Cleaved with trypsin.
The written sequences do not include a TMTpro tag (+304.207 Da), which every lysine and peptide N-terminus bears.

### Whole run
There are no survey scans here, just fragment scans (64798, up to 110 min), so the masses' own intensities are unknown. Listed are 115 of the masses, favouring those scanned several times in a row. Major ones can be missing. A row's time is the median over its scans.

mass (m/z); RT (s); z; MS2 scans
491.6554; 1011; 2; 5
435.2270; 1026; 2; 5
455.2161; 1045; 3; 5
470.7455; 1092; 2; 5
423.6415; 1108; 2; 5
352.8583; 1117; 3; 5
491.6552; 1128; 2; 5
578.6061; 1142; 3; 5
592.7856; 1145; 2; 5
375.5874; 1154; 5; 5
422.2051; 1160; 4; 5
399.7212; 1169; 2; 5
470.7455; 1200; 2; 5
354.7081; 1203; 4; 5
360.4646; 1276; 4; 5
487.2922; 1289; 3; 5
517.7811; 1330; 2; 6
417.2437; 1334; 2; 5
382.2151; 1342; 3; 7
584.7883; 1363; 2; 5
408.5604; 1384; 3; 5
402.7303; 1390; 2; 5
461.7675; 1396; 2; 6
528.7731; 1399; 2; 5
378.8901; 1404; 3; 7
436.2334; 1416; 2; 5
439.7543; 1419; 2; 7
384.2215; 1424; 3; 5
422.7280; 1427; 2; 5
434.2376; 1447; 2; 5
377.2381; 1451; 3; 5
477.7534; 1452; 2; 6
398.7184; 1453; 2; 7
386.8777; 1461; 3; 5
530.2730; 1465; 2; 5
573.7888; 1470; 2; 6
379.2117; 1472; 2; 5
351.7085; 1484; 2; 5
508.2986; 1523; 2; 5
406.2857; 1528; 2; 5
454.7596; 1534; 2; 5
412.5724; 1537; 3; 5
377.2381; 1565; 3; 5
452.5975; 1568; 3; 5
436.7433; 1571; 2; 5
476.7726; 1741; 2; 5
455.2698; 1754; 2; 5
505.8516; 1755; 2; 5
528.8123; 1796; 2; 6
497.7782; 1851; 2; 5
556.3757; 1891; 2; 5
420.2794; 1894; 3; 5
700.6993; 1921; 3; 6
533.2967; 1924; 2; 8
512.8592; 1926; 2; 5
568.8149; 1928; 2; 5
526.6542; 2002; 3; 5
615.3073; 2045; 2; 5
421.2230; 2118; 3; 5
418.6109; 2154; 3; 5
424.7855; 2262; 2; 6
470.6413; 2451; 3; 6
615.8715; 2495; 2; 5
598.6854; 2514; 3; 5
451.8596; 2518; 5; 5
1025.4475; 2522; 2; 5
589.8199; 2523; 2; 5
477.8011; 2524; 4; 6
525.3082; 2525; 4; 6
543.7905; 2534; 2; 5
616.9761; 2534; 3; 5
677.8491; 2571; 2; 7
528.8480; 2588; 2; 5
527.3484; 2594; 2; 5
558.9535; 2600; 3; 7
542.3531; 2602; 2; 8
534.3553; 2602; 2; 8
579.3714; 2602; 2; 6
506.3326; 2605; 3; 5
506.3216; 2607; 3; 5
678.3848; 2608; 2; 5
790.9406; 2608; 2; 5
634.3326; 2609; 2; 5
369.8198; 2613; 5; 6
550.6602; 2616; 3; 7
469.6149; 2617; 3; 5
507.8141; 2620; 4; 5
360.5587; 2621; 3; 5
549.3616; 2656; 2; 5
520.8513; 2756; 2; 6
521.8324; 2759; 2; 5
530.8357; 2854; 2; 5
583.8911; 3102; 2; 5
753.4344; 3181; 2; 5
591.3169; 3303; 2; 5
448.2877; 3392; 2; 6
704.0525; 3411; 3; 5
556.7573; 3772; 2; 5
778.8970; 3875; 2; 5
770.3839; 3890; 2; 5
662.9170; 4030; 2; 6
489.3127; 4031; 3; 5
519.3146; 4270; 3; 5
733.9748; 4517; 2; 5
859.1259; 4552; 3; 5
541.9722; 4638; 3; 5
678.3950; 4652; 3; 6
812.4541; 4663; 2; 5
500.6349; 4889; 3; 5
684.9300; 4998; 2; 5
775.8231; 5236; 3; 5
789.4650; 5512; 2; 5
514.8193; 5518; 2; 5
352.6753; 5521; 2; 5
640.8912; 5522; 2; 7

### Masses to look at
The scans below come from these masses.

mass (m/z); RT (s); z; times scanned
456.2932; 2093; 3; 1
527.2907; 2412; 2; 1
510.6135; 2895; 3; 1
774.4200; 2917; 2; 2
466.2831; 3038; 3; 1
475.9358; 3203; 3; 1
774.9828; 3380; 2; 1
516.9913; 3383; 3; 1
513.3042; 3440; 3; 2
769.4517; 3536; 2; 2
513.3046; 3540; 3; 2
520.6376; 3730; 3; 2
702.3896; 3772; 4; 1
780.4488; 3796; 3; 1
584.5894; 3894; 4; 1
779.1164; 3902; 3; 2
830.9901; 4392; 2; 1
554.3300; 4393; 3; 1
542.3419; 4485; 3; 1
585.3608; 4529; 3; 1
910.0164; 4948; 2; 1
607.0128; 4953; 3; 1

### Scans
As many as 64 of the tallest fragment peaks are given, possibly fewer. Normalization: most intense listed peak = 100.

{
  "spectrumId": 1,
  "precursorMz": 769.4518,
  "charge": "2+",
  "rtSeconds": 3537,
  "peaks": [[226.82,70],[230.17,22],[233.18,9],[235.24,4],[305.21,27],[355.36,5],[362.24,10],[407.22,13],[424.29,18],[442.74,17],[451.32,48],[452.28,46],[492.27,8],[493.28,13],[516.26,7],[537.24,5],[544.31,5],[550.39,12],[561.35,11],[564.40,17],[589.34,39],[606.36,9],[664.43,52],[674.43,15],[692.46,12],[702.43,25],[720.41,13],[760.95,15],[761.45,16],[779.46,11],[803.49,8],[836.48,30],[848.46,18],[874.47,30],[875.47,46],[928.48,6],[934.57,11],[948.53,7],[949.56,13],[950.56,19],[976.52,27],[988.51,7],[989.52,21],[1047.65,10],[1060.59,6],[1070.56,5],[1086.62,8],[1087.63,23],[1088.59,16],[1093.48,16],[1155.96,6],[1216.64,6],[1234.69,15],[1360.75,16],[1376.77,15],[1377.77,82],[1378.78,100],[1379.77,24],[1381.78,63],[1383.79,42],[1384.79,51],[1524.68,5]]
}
Candidates: {"FHLGN(deam)NVK": "99%"}
Fragment matches: {"whole tag": 305.21, "a1": 424.29, "y1": 451.32, "b1": 452.28, "y2": 550.39, "a2": 561.35, "b2": 589.34, "y3": 664.43, "a3": 674.43, "b3": 702.43, "y4-H2O": 761.45, "y4": 779.46, "y5": 836.48, "b5": 874.47, "y6": 949.56, "b6": 988.51, "b7-NH3": 1070.56, "y7": 1086.62}

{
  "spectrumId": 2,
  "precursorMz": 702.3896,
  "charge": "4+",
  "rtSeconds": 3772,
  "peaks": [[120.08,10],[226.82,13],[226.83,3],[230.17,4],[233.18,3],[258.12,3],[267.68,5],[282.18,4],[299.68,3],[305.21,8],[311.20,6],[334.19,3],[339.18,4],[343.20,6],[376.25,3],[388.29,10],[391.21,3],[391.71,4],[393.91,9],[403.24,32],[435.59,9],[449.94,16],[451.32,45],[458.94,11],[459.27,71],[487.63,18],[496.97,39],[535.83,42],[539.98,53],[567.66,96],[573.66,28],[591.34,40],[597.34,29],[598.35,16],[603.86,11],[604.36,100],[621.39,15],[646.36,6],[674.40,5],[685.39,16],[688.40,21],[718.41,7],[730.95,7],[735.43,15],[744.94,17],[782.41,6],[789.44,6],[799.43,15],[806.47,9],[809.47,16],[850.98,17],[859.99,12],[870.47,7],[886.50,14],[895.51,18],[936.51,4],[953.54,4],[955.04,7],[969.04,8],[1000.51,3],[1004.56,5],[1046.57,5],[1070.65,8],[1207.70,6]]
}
Candidates: {"AFKDHPAIETAFANSM(ox)K": "99%"}
Fragment matches: {"Imm-F": 120.08, "y2-CH4SO++": 267.68, "int(PAI)": 282.18, "y2++": 299.68, "whole tag": 305.21, "y3-CH4SO++": 311.20, "y3-H2O++": 334.19, "y3++": 343.20, "b1": 376.25, "y4-H2O++": 391.21, "y4-NH3++": 391.71, "b5+++": 403.24, "b6+++": 435.59, "y1": 451.32, "b7+++": 459.27, "b8+++": 496.97, "b4++": 535.83, "b9+++": 539.98, "b10+++": 573.66, "b11+++": 597.34, "y2": 598.35, "b5++": 604.36, "y3-CH4SO": 621.39, "b12+++": 646.36, "y3": 685.39, "b7++": 688.40, "y4-CH4SO": 735.43, "b8++": 744.94, "y4-NH3": 782.41, "y4": 799.43, "y5-CH4SO": 806.47, "b9++": 809.47, "b10-H2O++": 850.98, "b10++": 859.99, "y5": 870.47, "b11-H2O++": 886.50, "b11++": 895.51, "y6-CH4SO": 953.54, "b12++": 969.04, "y6-NH3": 1000.51, "b13++": 1004.56, "b4": 1070.65, "b5": 1207.70}

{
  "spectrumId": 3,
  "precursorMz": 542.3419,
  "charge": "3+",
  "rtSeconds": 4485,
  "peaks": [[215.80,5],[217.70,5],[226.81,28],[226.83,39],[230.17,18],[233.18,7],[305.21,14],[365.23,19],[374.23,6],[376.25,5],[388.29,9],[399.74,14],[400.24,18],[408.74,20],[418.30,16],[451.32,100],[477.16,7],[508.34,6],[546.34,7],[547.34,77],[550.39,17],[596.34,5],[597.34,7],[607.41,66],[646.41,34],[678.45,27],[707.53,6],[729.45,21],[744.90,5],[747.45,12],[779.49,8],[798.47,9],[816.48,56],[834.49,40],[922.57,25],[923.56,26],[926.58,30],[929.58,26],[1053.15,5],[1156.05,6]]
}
Candidates: {"LEVTSLAGVK": "99%"}
Fragment matches: {"whole tag": 305.21, "b1": 418.30, "y1": 451.32, "b2": 547.34, "y2": 550.39, "y3": 607.41, "b3": 646.41, "y4": 678.45, "b4-H2O": 729.45, "b4": 747.45, "b5-H2O": 816.48, "b5": 834.49}

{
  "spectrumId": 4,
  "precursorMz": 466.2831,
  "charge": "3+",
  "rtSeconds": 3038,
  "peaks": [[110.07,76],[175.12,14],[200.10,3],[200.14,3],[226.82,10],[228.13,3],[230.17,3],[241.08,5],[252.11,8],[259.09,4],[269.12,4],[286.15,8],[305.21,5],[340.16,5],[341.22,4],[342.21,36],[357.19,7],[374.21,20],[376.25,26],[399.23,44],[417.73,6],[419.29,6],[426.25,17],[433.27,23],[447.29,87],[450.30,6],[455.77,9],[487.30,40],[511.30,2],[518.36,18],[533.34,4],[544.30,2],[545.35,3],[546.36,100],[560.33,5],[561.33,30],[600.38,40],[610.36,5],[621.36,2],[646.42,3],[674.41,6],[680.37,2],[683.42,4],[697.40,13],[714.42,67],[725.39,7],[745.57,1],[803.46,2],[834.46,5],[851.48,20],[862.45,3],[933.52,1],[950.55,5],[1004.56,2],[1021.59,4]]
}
Candidates: {"AAVHNLLAQR": "99%"}
Fragment matches: {"Imm-H": 110.07, "y1": 175.12, "int(AQ)": 200.10, "int(NL-CO)": 200.14, "int(NL)": 228.13, "int(HN)": 252.11, "y2-NH3": 286.15, "whole tag": 305.21, "int(NLL)": 341.22, "b4++": 342.21, "y3-NH3": 357.19, "y3": 374.21, "b1": 376.25, "b5++": 399.23, "y7-NH3++": 417.73, "a2": 419.29, "y7++": 426.25, "b2": 447.29, "b6++": 455.77, "y4": 487.30, "y9++": 511.30, "a3": 518.36, "b3": 546.36, "y5": 600.38, "b4": 683.42, "y6-NH3": 697.40, "y6": 714.42, "y7-NH3": 834.46, "y7": 851.48, "y8-NH3": 933.52, "y8": 950.55, "y9-NH3": 1004.56, "y9": 1021.59}

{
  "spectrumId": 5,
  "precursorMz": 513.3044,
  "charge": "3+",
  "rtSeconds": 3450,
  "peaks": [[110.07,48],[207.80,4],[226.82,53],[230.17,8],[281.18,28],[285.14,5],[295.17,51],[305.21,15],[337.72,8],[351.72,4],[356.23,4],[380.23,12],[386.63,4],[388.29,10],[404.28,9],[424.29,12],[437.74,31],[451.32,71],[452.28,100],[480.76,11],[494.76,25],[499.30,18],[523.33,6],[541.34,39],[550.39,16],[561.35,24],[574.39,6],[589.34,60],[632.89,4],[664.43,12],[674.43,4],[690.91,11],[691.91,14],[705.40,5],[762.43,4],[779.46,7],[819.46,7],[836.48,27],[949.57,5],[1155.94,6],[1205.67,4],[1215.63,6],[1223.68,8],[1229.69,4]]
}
The same neutral mass as scan 1, in a different charge state. Recurring here: that scan's b1, b2, y1, y2, y3, y4, y5 and y6.
Candidates: {"FHLGN(deam)NVK": "99%"}
Fragment matches: {"Imm-H": 110.07, "b2++": 295.17, "whole tag": 305.21, "b3++": 351.72, "b4++": 380.23, "a1": 424.29, "b5++": 437.74, "y1": 451.32, "b1": 452.28, "b6++": 494.76, "y2": 550.39, "a2": 561.35, "b2": 589.34, "y3": 664.43, "a3": 674.43, "y4-NH3": 762.43, "y4": 779.46, "y5-NH3": 819.46, "y5": 836.48, "y6": 949.57}

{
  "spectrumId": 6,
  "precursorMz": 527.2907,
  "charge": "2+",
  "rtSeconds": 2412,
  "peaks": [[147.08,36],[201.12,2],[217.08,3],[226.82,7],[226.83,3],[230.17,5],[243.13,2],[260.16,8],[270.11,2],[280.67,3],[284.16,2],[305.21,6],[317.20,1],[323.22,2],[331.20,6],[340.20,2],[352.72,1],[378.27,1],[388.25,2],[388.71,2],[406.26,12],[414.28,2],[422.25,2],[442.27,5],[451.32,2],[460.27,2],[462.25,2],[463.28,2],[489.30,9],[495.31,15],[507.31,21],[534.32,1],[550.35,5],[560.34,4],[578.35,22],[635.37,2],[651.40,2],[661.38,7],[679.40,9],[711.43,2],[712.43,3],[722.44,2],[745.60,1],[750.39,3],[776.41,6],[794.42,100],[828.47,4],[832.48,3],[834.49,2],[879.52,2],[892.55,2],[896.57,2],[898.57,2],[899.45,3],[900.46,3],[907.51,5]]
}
Candidates: {"TTATDLQ": "99%"}
Fragment matches: {"y1": 147.08, "int(TD)": 217.08, "y2-NH3": 243.13, "y2": 260.16, "whole tag": 305.21, "a1": 378.27, "b1": 406.26, "b2-H2O": 489.30, "b2": 507.31, "a3": 550.35, "b3-H2O": 560.34, "b3": 578.35, "a4": 651.40, "b4-H2O": 661.38, "b4": 679.40, "b5-H2O": 776.41, "b5": 794.42, "b6": 907.51}

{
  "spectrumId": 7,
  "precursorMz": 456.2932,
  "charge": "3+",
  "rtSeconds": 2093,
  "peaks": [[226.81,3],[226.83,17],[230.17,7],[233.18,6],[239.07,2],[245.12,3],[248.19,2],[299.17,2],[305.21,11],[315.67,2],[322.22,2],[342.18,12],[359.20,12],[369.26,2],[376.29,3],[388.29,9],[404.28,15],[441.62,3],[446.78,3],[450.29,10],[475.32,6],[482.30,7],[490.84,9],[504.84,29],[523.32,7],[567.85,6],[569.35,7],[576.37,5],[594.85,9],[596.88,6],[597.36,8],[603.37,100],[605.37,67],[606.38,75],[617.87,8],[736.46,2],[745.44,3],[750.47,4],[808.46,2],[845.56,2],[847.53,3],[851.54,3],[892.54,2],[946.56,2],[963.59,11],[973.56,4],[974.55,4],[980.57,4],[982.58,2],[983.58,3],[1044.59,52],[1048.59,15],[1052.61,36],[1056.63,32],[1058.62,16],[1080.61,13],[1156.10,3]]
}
Candidates: {"VATKPSR": "99%"}
Fragment matches: {"y2-NH3": 245.12, "whole tag": 305.21, "y3-NH3": 342.18, "y3": 359.20, "a1": 376.29, "b1": 404.28, "y5++": 446.78, "p-H2O+++": 450.29, "b2": 475.32, "y6++": 482.30, "b4++": 504.84, "b3": 576.37, "b6++": 596.88, "y5": 892.54, "y6-NH3": 946.56, "y6": 963.59}

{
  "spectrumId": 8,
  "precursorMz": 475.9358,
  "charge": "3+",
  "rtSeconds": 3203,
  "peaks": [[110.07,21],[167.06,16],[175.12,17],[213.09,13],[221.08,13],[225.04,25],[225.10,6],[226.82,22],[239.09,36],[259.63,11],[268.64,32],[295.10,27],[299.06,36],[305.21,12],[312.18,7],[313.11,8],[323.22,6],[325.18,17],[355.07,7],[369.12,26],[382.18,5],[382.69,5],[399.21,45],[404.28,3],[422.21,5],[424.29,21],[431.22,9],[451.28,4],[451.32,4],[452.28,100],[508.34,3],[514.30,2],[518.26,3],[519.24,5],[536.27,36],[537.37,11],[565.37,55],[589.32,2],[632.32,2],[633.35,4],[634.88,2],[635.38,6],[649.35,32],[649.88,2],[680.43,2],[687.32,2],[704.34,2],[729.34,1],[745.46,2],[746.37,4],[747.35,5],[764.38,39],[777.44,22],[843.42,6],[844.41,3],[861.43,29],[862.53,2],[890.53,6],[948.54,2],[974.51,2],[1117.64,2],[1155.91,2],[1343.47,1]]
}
Candidates: {"FLPN(deam)LHSHR": "99%"}
Fragment matches: {"Imm-H": 110.07, "y1": 175.12, "int(PN(deam))": 213.09, "int(HS)": 225.10, "y4-H2O++": 259.63, "y4++": 268.64, "whole tag": 305.21, "y2": 312.18, "y5++": 325.18, "y3-NH3": 382.18, "y6++": 382.69, "y3": 399.21, "y7-H2O++": 422.21, "a1": 424.29, "y7++": 431.22, "b1": 452.28, "b6++": 514.30, "y4-H2O": 518.26, "y4-NH3": 519.24, "y4": 536.27, "a2": 537.37, "b2": 565.37, "y5-NH3": 632.32, "y5": 649.35, "int(PN(deam)LHSH)": 687.32, "y6-H2O": 746.37, "y6-NH3": 747.35, "y6": 764.38, "b4": 777.44, "y7-H2O": 843.42, "y7-NH3": 844.41, "y7": 861.43, "a5": 862.53, "b5": 890.53, "y8": 974.51}

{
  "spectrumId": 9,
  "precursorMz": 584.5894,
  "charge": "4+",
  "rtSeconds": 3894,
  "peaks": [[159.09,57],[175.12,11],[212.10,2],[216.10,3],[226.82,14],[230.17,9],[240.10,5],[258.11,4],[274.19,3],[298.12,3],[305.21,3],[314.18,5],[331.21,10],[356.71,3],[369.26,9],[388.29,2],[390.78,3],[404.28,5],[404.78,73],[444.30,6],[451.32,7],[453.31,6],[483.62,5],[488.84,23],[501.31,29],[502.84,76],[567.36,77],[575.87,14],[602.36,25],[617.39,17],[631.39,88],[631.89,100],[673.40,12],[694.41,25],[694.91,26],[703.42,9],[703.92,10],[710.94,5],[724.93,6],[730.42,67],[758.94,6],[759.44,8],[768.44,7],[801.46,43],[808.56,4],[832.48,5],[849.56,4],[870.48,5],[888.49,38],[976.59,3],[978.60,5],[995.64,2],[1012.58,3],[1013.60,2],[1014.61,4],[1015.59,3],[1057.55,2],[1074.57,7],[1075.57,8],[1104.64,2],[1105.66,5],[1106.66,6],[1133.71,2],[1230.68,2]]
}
Candidates: {"KAPVEQWSAGATGLGVR": "99%"}
Fragment matches: {"Imm-W": 159.09, "y1": 175.12, "int(SAG)": 216.10, "int(EQ-H2O)": 240.10, "int(EQ)": 258.11, "y2": 274.19, "whole tag": 305.21, "y3-NH3": 314.18, "y3": 331.21, "y8-H2O++": 356.71, "b1++": 369.26, "b2++": 404.78, "y4": 444.30, "b3++": 453.31, "y5": 501.31, "b4++": 502.84, "b5++": 567.36, "y6": 602.36, "b6++": 631.39, "b6++ iso1": 631.89, "y7": 673.40, "y8": 730.42, "b8-H2O++": 758.94, "b8-NH3++": 759.44, "y9": 801.46, "b2": 808.56, "y10-H2O": 870.48, "y10": 888.49, "y11": 1074.57, "y11 iso1": 1075.57, "b5": 1133.71}

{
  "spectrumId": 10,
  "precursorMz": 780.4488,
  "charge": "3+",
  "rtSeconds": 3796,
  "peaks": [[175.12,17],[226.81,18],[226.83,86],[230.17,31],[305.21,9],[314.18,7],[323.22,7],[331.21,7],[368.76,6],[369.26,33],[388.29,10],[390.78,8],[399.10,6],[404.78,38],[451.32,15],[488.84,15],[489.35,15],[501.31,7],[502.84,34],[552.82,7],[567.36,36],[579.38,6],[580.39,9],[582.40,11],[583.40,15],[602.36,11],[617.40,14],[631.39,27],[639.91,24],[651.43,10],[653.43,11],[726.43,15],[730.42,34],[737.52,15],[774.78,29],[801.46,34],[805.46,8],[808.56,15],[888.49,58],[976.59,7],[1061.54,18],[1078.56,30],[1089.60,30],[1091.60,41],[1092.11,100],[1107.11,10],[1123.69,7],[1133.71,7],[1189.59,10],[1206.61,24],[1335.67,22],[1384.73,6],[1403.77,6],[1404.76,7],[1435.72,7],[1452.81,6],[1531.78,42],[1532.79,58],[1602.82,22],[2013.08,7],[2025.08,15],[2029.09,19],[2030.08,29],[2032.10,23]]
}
Against scan 9, this peptide measures about 4.00 Da heavier. Recurring here: scan 9's b6++, y1, y3, y5, y6, y8, y9 and y10. Shifted by that mass: scan 9's y11 to 1078.56.
Candidates: {"KAPVEQW(kyn)SAGATGLGVR": "90%"}
Fragment matches: {"y1": 175.12, "whole tag": 305.21, "y3-NH3": 314.18, "y3": 331.21, "b1++": 369.26, "b2++": 404.78, "y5": 501.31, "b4++": 502.84, "b5++": 567.36, "y6": 602.36, "b6++": 631.39, "b7++": 726.43, "y8": 730.42, "b1": 737.52, "p-NH3+++": 774.78, "y9": 801.46, "b9++": 805.46, "b2": 808.56, "y10": 888.49, "y11-NH3": 1061.54, "y11": 1078.56, "b5": 1133.71, "y12-NH3": 1189.59, "y12": 1206.61, "y13": 1335.67, "y15": 1531.78, "y15 iso1": 1532.79, "y16": 1602.82}

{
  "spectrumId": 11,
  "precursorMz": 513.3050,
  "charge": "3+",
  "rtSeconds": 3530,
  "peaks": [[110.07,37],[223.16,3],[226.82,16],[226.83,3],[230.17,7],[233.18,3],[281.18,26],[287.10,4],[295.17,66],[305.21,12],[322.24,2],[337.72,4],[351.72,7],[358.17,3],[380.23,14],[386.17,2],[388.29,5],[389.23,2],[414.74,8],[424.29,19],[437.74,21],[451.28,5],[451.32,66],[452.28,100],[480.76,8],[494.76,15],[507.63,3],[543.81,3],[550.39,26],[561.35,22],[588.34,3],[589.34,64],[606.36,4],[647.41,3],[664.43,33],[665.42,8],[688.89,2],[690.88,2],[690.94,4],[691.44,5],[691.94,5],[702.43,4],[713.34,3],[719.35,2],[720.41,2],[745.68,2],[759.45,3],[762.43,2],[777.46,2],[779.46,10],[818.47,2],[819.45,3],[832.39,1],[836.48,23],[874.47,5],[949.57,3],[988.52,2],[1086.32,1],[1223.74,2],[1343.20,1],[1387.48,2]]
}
Same precursor as scan 5. Recurring here: that scan's b5++, b6++, y1, y2, y3, y4, y5 and y6.
Candidates: {"FHLGN(deam)NVK": "99%"}
Fragment matches: {"Imm-H": 110.07, "int(GN(deam)N)": 287.10, "b2++": 295.17, "whole tag": 305.21, "b3++": 351.72, "b4++": 380.23, "int(GN(deam)NV)": 386.17, "a1": 424.29, "b5++": 437.74, "y1": 451.32, "b1": 452.28, "b6++": 494.76, "p-NH3+++": 507.63, "y7++": 543.81, "y2": 550.39, "a2": 561.35, "b2": 589.34, "y3-NH3": 647.41, "y3": 664.43, "b3": 702.43, "b4": 759.45, "y4-NH3": 762.43, "y4": 779.46, "y5-NH3": 819.45, "y5": 836.48, "b5": 874.47, "y6": 949.57, "b6": 988.52}

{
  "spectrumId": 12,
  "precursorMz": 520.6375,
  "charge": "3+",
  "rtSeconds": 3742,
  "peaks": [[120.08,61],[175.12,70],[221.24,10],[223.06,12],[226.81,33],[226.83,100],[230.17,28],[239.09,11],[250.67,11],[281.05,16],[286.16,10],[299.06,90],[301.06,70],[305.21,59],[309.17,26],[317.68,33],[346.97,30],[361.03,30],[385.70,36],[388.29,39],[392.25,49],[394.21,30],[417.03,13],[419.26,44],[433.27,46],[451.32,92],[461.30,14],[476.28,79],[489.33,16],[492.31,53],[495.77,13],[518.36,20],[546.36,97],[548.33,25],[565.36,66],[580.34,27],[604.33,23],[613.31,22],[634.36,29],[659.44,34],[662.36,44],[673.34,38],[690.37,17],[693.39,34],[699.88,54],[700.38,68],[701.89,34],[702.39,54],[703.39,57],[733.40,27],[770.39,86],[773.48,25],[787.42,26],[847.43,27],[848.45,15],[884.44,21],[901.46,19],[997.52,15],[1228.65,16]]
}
Candidates: {"AGLLNPPFRDR": "90%"}
Fragment matches: {"Imm-F": 120.08, "y1": 175.12, "whole tag": 305.21, "y6-NH3++": 385.70, "y6++": 394.21, "b2": 433.27, "a3": 518.36, "b3": 546.36, "int(PPFRD)": 613.31, "b4": 659.44, "y5-NH3": 673.34, "y5": 690.37, "b10++": 693.39, "y6-NH3": 770.39, "b5": 773.48, "y6": 787.42, "y7-NH3": 884.44, "y7": 901.46, "y8-NH3": 997.52}

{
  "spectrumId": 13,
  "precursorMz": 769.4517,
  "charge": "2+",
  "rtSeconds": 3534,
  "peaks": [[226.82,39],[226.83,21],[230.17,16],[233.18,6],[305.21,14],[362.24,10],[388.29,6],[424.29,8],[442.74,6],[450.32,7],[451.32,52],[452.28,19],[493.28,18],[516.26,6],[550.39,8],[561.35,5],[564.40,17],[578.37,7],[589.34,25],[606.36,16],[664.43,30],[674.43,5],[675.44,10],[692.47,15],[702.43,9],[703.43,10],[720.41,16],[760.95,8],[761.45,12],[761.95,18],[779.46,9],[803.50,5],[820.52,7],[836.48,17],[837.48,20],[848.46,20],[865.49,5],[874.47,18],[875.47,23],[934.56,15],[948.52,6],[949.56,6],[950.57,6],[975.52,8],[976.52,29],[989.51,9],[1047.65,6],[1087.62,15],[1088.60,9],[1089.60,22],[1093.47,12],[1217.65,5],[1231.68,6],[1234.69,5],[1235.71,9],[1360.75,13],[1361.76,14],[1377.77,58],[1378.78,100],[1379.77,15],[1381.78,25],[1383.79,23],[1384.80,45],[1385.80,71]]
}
Same precursor as scan 1 and at about the same time. Shared peaks include that scan's b3, b5, y1, y2, y3, y4, y5 and y6.
Candidates: {"FHLGN(deam)NVK": "99%"}
Fragment matches: {"whole tag": 305.21, "a1": 424.29, "y1": 451.32, "b1": 452.28, "y2": 550.39, "a2": 561.35, "b2": 589.34, "y3": 664.43, "a3": 674.43, "b3": 702.43, "p-NH3++": 760.95, "y4-H2O": 761.45, "y4": 779.46, "y5": 836.48, "b5": 874.47, "y6": 949.56, "y6 iso1": 950.57}

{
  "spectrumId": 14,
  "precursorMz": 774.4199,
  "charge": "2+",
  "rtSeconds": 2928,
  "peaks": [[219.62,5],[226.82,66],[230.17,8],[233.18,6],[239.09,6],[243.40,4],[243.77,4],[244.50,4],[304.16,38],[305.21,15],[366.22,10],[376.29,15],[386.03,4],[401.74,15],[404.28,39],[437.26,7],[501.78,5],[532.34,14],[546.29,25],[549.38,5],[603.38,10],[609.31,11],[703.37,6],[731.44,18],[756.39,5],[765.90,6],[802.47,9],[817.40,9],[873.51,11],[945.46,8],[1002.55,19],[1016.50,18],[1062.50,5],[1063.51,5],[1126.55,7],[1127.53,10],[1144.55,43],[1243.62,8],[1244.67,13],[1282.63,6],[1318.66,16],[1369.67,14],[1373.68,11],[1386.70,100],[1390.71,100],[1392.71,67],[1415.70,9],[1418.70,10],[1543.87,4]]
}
Candidates: {"VQAQAAELEER": "99%"}
Fragment matches: {"y2": 304.16, "whole tag": 305.21, "a1": 376.29, "b1": 404.28, "b2": 532.34, "y4": 546.29, "b3": 603.38, "b4": 731.44, "p-NH3++": 765.90, "b5": 802.47, "y7": 817.40, "b6": 873.51, "y8": 945.46, "b7": 1002.55, "y9": 1016.50, "y10-H2O": 1126.55, "y10-NH3": 1127.53, "y10": 1144.55, "b9": 1244.67}

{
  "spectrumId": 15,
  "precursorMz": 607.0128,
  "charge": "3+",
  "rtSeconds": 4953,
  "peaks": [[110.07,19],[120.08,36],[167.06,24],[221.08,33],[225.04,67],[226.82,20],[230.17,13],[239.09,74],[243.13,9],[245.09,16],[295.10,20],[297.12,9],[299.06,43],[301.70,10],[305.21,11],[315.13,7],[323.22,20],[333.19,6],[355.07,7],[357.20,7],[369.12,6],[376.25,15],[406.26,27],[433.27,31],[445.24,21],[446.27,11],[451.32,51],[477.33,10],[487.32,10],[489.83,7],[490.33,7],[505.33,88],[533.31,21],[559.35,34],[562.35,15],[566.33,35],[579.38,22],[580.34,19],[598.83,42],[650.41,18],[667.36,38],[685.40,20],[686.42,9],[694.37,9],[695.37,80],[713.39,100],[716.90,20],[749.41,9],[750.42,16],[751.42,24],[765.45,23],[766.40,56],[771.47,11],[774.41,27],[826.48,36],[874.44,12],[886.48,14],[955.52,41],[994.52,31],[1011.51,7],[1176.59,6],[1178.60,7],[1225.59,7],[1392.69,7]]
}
Candidates: {"GFGFLEVDAQK": "99%"}
Fragment matches: {"Imm-F": 120.08, "whole tag": 305.21, "int(DAQ)": 315.13, "y1": 451.32, "y2-NH3": 562.35, "b3": 566.33, "y2": 579.38, "y3": 650.41, "a4": 685.40, "b4": 713.39, "y4": 765.45, "b5": 826.48, "b6": 955.52}

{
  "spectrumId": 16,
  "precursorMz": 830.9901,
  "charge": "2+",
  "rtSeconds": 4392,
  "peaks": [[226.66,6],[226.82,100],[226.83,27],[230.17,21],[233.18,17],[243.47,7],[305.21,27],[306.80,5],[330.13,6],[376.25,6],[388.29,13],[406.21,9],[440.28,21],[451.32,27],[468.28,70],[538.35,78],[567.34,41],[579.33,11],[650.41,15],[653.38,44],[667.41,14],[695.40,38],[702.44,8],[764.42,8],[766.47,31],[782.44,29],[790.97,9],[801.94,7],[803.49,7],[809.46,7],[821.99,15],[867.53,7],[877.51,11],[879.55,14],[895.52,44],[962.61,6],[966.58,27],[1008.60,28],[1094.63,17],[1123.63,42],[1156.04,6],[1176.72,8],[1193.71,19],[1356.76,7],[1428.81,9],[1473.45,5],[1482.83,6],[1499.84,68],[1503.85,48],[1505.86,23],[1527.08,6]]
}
Candidates: {"YVQSLIDSK": "99%"}
Fragment matches: {"whole tag": 305.21, "y5++": 440.28, "y1": 451.32, "b1": 468.28, "y2": 538.35, "b2": 567.34, "y3": 653.38, "a3": 667.41, "b3": 695.40, "b4-H2O": 764.42, "y4": 766.47, "b4": 782.44, "p-H2O++": 821.99, "a5": 867.53, "b5-H2O": 877.51, "y5": 879.55, "b5": 895.52, "y6": 966.58, "b6": 1008.60, "y7": 1094.63, "b7": 1123.63, "y8": 1193.71}

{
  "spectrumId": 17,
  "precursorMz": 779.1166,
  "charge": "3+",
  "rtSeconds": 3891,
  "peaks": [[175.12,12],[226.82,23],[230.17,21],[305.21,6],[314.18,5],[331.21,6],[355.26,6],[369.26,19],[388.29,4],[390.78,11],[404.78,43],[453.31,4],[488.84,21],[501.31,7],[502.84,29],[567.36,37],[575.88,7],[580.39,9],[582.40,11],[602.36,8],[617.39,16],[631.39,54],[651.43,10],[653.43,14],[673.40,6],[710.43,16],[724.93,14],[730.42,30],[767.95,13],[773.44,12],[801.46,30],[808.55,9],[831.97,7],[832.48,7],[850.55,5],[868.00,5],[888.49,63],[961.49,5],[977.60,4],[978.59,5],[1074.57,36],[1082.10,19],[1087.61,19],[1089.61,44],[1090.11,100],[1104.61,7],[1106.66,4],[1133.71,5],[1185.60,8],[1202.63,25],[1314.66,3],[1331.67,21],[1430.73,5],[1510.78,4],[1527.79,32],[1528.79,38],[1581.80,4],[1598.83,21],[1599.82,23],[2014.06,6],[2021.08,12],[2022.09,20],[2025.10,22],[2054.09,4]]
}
The same neutral mass as scan 9, in a different charge state and at about the same time. Shared peaks include that scan's y3, y5, y6, y7, y8, y9, y10 and y11.
Candidates: {"KAPVEQWSAGATGLGVR": "99%"}
Fragment matches: {"y1": 175.12, "whole tag": 305.21, "y3-NH3": 314.18, "y3": 331.21, "b1++": 369.26, "b2++": 404.78, "b3++": 453.31, "y5": 501.31, "b4++": 502.84, "b5++": 567.36, "y6": 602.36, "b6++": 631.39, "y7": 673.40, "y8": 730.42, "b8++": 767.95, "p-NH3+++": 773.44, "y9": 801.46, "b2": 808.55, "b10++": 831.97, "b10++ iso1": 832.48, "y10": 888.49, "y11": 1074.57, "b5": 1133.71, "y12-NH3": 1185.60, "y12": 1202.63, "y13": 1331.67, "y14": 1430.73, "y15": 1527.79, "y15 iso1": 1528.79, "y16-NH3": 1581.80, "y16": 1598.83, "y16 iso1": 1599.82}

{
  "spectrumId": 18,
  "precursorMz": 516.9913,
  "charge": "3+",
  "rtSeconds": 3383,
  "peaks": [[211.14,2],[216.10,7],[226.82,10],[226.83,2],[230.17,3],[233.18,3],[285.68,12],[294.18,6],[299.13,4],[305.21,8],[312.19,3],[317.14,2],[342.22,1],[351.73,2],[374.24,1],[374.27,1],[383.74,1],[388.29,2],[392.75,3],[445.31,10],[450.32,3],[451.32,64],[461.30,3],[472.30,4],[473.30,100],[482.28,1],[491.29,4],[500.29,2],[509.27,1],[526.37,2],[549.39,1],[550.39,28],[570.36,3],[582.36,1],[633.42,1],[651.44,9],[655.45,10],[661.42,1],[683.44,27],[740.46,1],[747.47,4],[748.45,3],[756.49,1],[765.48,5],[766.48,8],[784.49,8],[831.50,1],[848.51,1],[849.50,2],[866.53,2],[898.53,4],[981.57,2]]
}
Candidates: {"PAPLTNTVK": "99%"}
Fragment matches: {"int(PL)": 211.14, "int(TN)": 216.10, "int(PLT-H2O)": 294.18, "int(TNT-H2O)": 299.13, "whole tag": 305.21, "int(PLT)": 312.19, "int(TNT)": 317.14, "y4-H2O++": 374.24, "a1": 374.27, "a2": 445.31, "y1": 451.32, "b2": 473.30, "y2": 550.39, "b3": 570.36, "y3-H2O": 633.42, "y3": 651.44, "a4": 655.45, "b4": 683.44, "y4-H2O": 747.47, "y4-NH3": 748.45, "a5": 756.49, "y4": 765.48, "b5-H2O": 766.48, "b5": 784.49, "y5-H2O": 848.51, "y5-NH3": 849.50, "y5": 866.53, "b6": 898.53, "b7-H2O": 981.57}

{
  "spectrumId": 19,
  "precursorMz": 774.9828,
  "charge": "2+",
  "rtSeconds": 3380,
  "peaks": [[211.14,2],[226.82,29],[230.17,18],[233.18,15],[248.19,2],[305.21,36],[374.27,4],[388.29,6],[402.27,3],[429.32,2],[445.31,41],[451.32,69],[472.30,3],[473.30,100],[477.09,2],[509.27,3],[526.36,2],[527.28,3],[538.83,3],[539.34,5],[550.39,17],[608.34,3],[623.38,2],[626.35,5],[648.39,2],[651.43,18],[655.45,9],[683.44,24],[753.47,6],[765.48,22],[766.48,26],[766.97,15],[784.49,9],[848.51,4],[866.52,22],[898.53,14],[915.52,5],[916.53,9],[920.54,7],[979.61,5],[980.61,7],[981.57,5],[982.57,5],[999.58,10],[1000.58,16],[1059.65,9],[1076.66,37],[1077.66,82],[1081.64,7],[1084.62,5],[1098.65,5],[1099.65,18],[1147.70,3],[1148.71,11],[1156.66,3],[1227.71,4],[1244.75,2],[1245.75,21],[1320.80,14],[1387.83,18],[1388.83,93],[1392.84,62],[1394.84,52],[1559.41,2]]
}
Same neutral mass as scan 18, in a different charge state and at about the same time. Recurring here: that scan's b4, b5, b6, y1, y2, y3, y4 and y5.
Candidates: {"PAPLTNTVK": "99%"}
Fragment matches: {"int(PL)": 211.14, "whole tag": 305.21, "a1": 374.27, "b1": 402.27, "a2": 445.31, "y1": 451.32, "b2": 473.30, "int(PLTNT)": 527.28, "y7++": 538.83, "y2": 550.39, "int(PLTNTV)": 626.35, "y3": 651.43, "a4": 655.45, "b4": 683.44, "y4": 765.48, "b5": 784.49, "y5-H2O": 848.51, "y5": 866.52, "b6": 898.53, "y6": 979.61, "b7-H2O": 981.57, "b7": 999.58, "y7": 1076.66, "b8": 1098.65, "y8": 1147.70}

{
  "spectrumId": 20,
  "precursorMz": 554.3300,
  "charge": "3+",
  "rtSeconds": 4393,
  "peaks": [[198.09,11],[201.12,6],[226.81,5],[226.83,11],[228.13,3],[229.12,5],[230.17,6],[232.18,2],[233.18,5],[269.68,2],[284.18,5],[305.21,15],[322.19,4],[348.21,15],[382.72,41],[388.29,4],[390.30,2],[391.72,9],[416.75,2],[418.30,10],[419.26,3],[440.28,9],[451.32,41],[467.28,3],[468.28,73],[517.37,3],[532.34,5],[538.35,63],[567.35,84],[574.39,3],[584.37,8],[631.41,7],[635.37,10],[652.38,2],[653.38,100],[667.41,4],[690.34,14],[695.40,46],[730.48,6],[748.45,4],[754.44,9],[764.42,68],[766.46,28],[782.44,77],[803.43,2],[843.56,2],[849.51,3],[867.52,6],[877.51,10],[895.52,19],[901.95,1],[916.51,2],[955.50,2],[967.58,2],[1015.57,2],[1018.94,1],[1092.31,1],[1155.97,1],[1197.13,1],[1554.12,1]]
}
Same neutral mass as scan 16, at another charge and at about the same time. Shared peaks include that scan's b3, b4, b5, y1, y2, y3, y4 and y5++.
Candidates: {"YVQSLIDSK": "99%"}
Fragment matches: {"int(SL)": 201.12, "int(VQ)": 228.13, "int(ID)": 229.12, "y2++": 269.68, "whole tag": 305.21, "y5++": 440.28, "y1": 451.32, "b1": 468.28, "y2": 538.35, "b2": 567.35, "y3-H2O": 635.37, "y3": 653.38, "a3": 667.41, "b3": 695.40, "y4-H2O": 748.45, "a4": 754.44, "b4-H2O": 764.42, "y4": 766.46, "b4": 782.44, "a5": 867.52, "b5-H2O": 877.51, "b5": 895.52}

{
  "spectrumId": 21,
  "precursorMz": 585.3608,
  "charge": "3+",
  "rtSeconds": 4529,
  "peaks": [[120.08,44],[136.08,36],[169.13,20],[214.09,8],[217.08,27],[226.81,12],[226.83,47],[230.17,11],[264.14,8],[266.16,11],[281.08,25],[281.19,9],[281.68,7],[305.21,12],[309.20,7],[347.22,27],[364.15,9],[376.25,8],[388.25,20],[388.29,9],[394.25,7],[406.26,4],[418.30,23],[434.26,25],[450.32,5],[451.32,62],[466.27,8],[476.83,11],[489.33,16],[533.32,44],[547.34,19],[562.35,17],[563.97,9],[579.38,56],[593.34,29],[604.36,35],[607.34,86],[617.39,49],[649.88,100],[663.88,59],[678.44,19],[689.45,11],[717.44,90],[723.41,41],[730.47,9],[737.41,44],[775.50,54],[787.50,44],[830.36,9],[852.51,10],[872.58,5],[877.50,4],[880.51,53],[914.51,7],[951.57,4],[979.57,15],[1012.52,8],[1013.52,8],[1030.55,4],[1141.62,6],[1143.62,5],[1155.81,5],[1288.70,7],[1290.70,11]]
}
Candidates: {"IN(deam)ALYVPVQK": "99%"}
Fragment matches: {"Imm-Y": 136.08, "y2-NH3++": 281.68, "whole tag": 305.21, "y4++": 388.25, "b1": 418.30, "y1": 451.32, "b2": 533.32, "y2-NH3": 562.35, "y2": 579.38, "b3": 604.36, "y3": 678.44, "a4": 689.45, "b4": 717.44, "y4": 775.50, "a5": 852.51, "b5": 880.51, "b6": 979.57}

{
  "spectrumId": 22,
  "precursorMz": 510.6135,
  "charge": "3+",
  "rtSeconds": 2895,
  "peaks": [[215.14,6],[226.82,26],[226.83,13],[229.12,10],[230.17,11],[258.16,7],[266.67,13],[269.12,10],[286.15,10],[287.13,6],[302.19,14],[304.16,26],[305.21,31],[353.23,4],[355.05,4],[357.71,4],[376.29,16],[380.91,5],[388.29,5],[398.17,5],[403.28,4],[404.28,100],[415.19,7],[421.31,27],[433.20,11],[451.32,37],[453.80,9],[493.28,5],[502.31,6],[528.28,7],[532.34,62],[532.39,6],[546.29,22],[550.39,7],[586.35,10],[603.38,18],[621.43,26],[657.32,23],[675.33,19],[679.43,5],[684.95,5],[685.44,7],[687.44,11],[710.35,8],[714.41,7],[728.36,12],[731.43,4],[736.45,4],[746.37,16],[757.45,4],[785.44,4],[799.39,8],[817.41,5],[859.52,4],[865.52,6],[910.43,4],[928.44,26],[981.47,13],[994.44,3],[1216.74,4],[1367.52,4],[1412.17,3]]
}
Candidates: unknown

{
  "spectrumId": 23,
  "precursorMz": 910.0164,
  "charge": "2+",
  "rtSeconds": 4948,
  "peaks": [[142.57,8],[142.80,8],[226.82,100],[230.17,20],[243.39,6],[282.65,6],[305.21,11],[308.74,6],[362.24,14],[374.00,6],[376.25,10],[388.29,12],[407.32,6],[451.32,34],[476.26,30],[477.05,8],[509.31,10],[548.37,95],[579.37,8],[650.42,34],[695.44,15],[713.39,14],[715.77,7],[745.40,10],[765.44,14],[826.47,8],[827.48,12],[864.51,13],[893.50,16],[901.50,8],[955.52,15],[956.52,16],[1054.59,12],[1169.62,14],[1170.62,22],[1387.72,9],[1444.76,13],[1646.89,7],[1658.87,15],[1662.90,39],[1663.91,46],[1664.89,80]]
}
The same neutral mass as scan 15, at another charge and at about the same time. Shared peaks include that scan's b4, b5, b6, y1, y2, y3 and y4.
Candidates: {"GFGFLEVDAQK": "99%"}
Fragment matches: {"whole tag": 305.21, "b1": 362.24, "y1": 451.32, "b2": 509.31, "y2": 579.37, "y3": 650.42, "b4": 713.39, "y4": 765.44, "b5": 826.47, "y5": 864.51, "p-NH3++": 901.50, "b6": 955.52, "b6 iso1": 956.52, "b7": 1054.59, "b8": 1169.62}

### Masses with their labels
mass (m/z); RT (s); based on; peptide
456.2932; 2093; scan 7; VATKPSR
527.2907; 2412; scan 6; TTATDLQ
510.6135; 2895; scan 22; unknown
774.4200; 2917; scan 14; VQAQAAELEER
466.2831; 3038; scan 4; AAVHNLLAQR
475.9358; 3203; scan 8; FLPN(deam)LHSHR
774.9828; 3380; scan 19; PAPLTNTVK
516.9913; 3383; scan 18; PAPLTNTVK
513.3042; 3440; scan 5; FHLGN(deam)NVK
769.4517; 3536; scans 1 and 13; FHLGN(deam)NVK
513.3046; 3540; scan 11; FHLGN(deam)NVK
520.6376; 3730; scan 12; AGLLNPPFRDR
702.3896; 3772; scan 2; AFKDHPAIETAFANSM(ox)K
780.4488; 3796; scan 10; KAPVEQW(kyn)SAGATGLGVR
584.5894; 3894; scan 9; KAPVEQWSAGATGLGVR
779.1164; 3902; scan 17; KAPVEQWSAGATGLGVR
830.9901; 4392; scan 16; YVQSLIDSK
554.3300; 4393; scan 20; YVQSLIDSK
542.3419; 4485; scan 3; LEVTSLAGVK
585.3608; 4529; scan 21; IN(deam)ALYVPVQK
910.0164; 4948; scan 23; GFGFLEVDAQK
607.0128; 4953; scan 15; GFGFLEVDAQK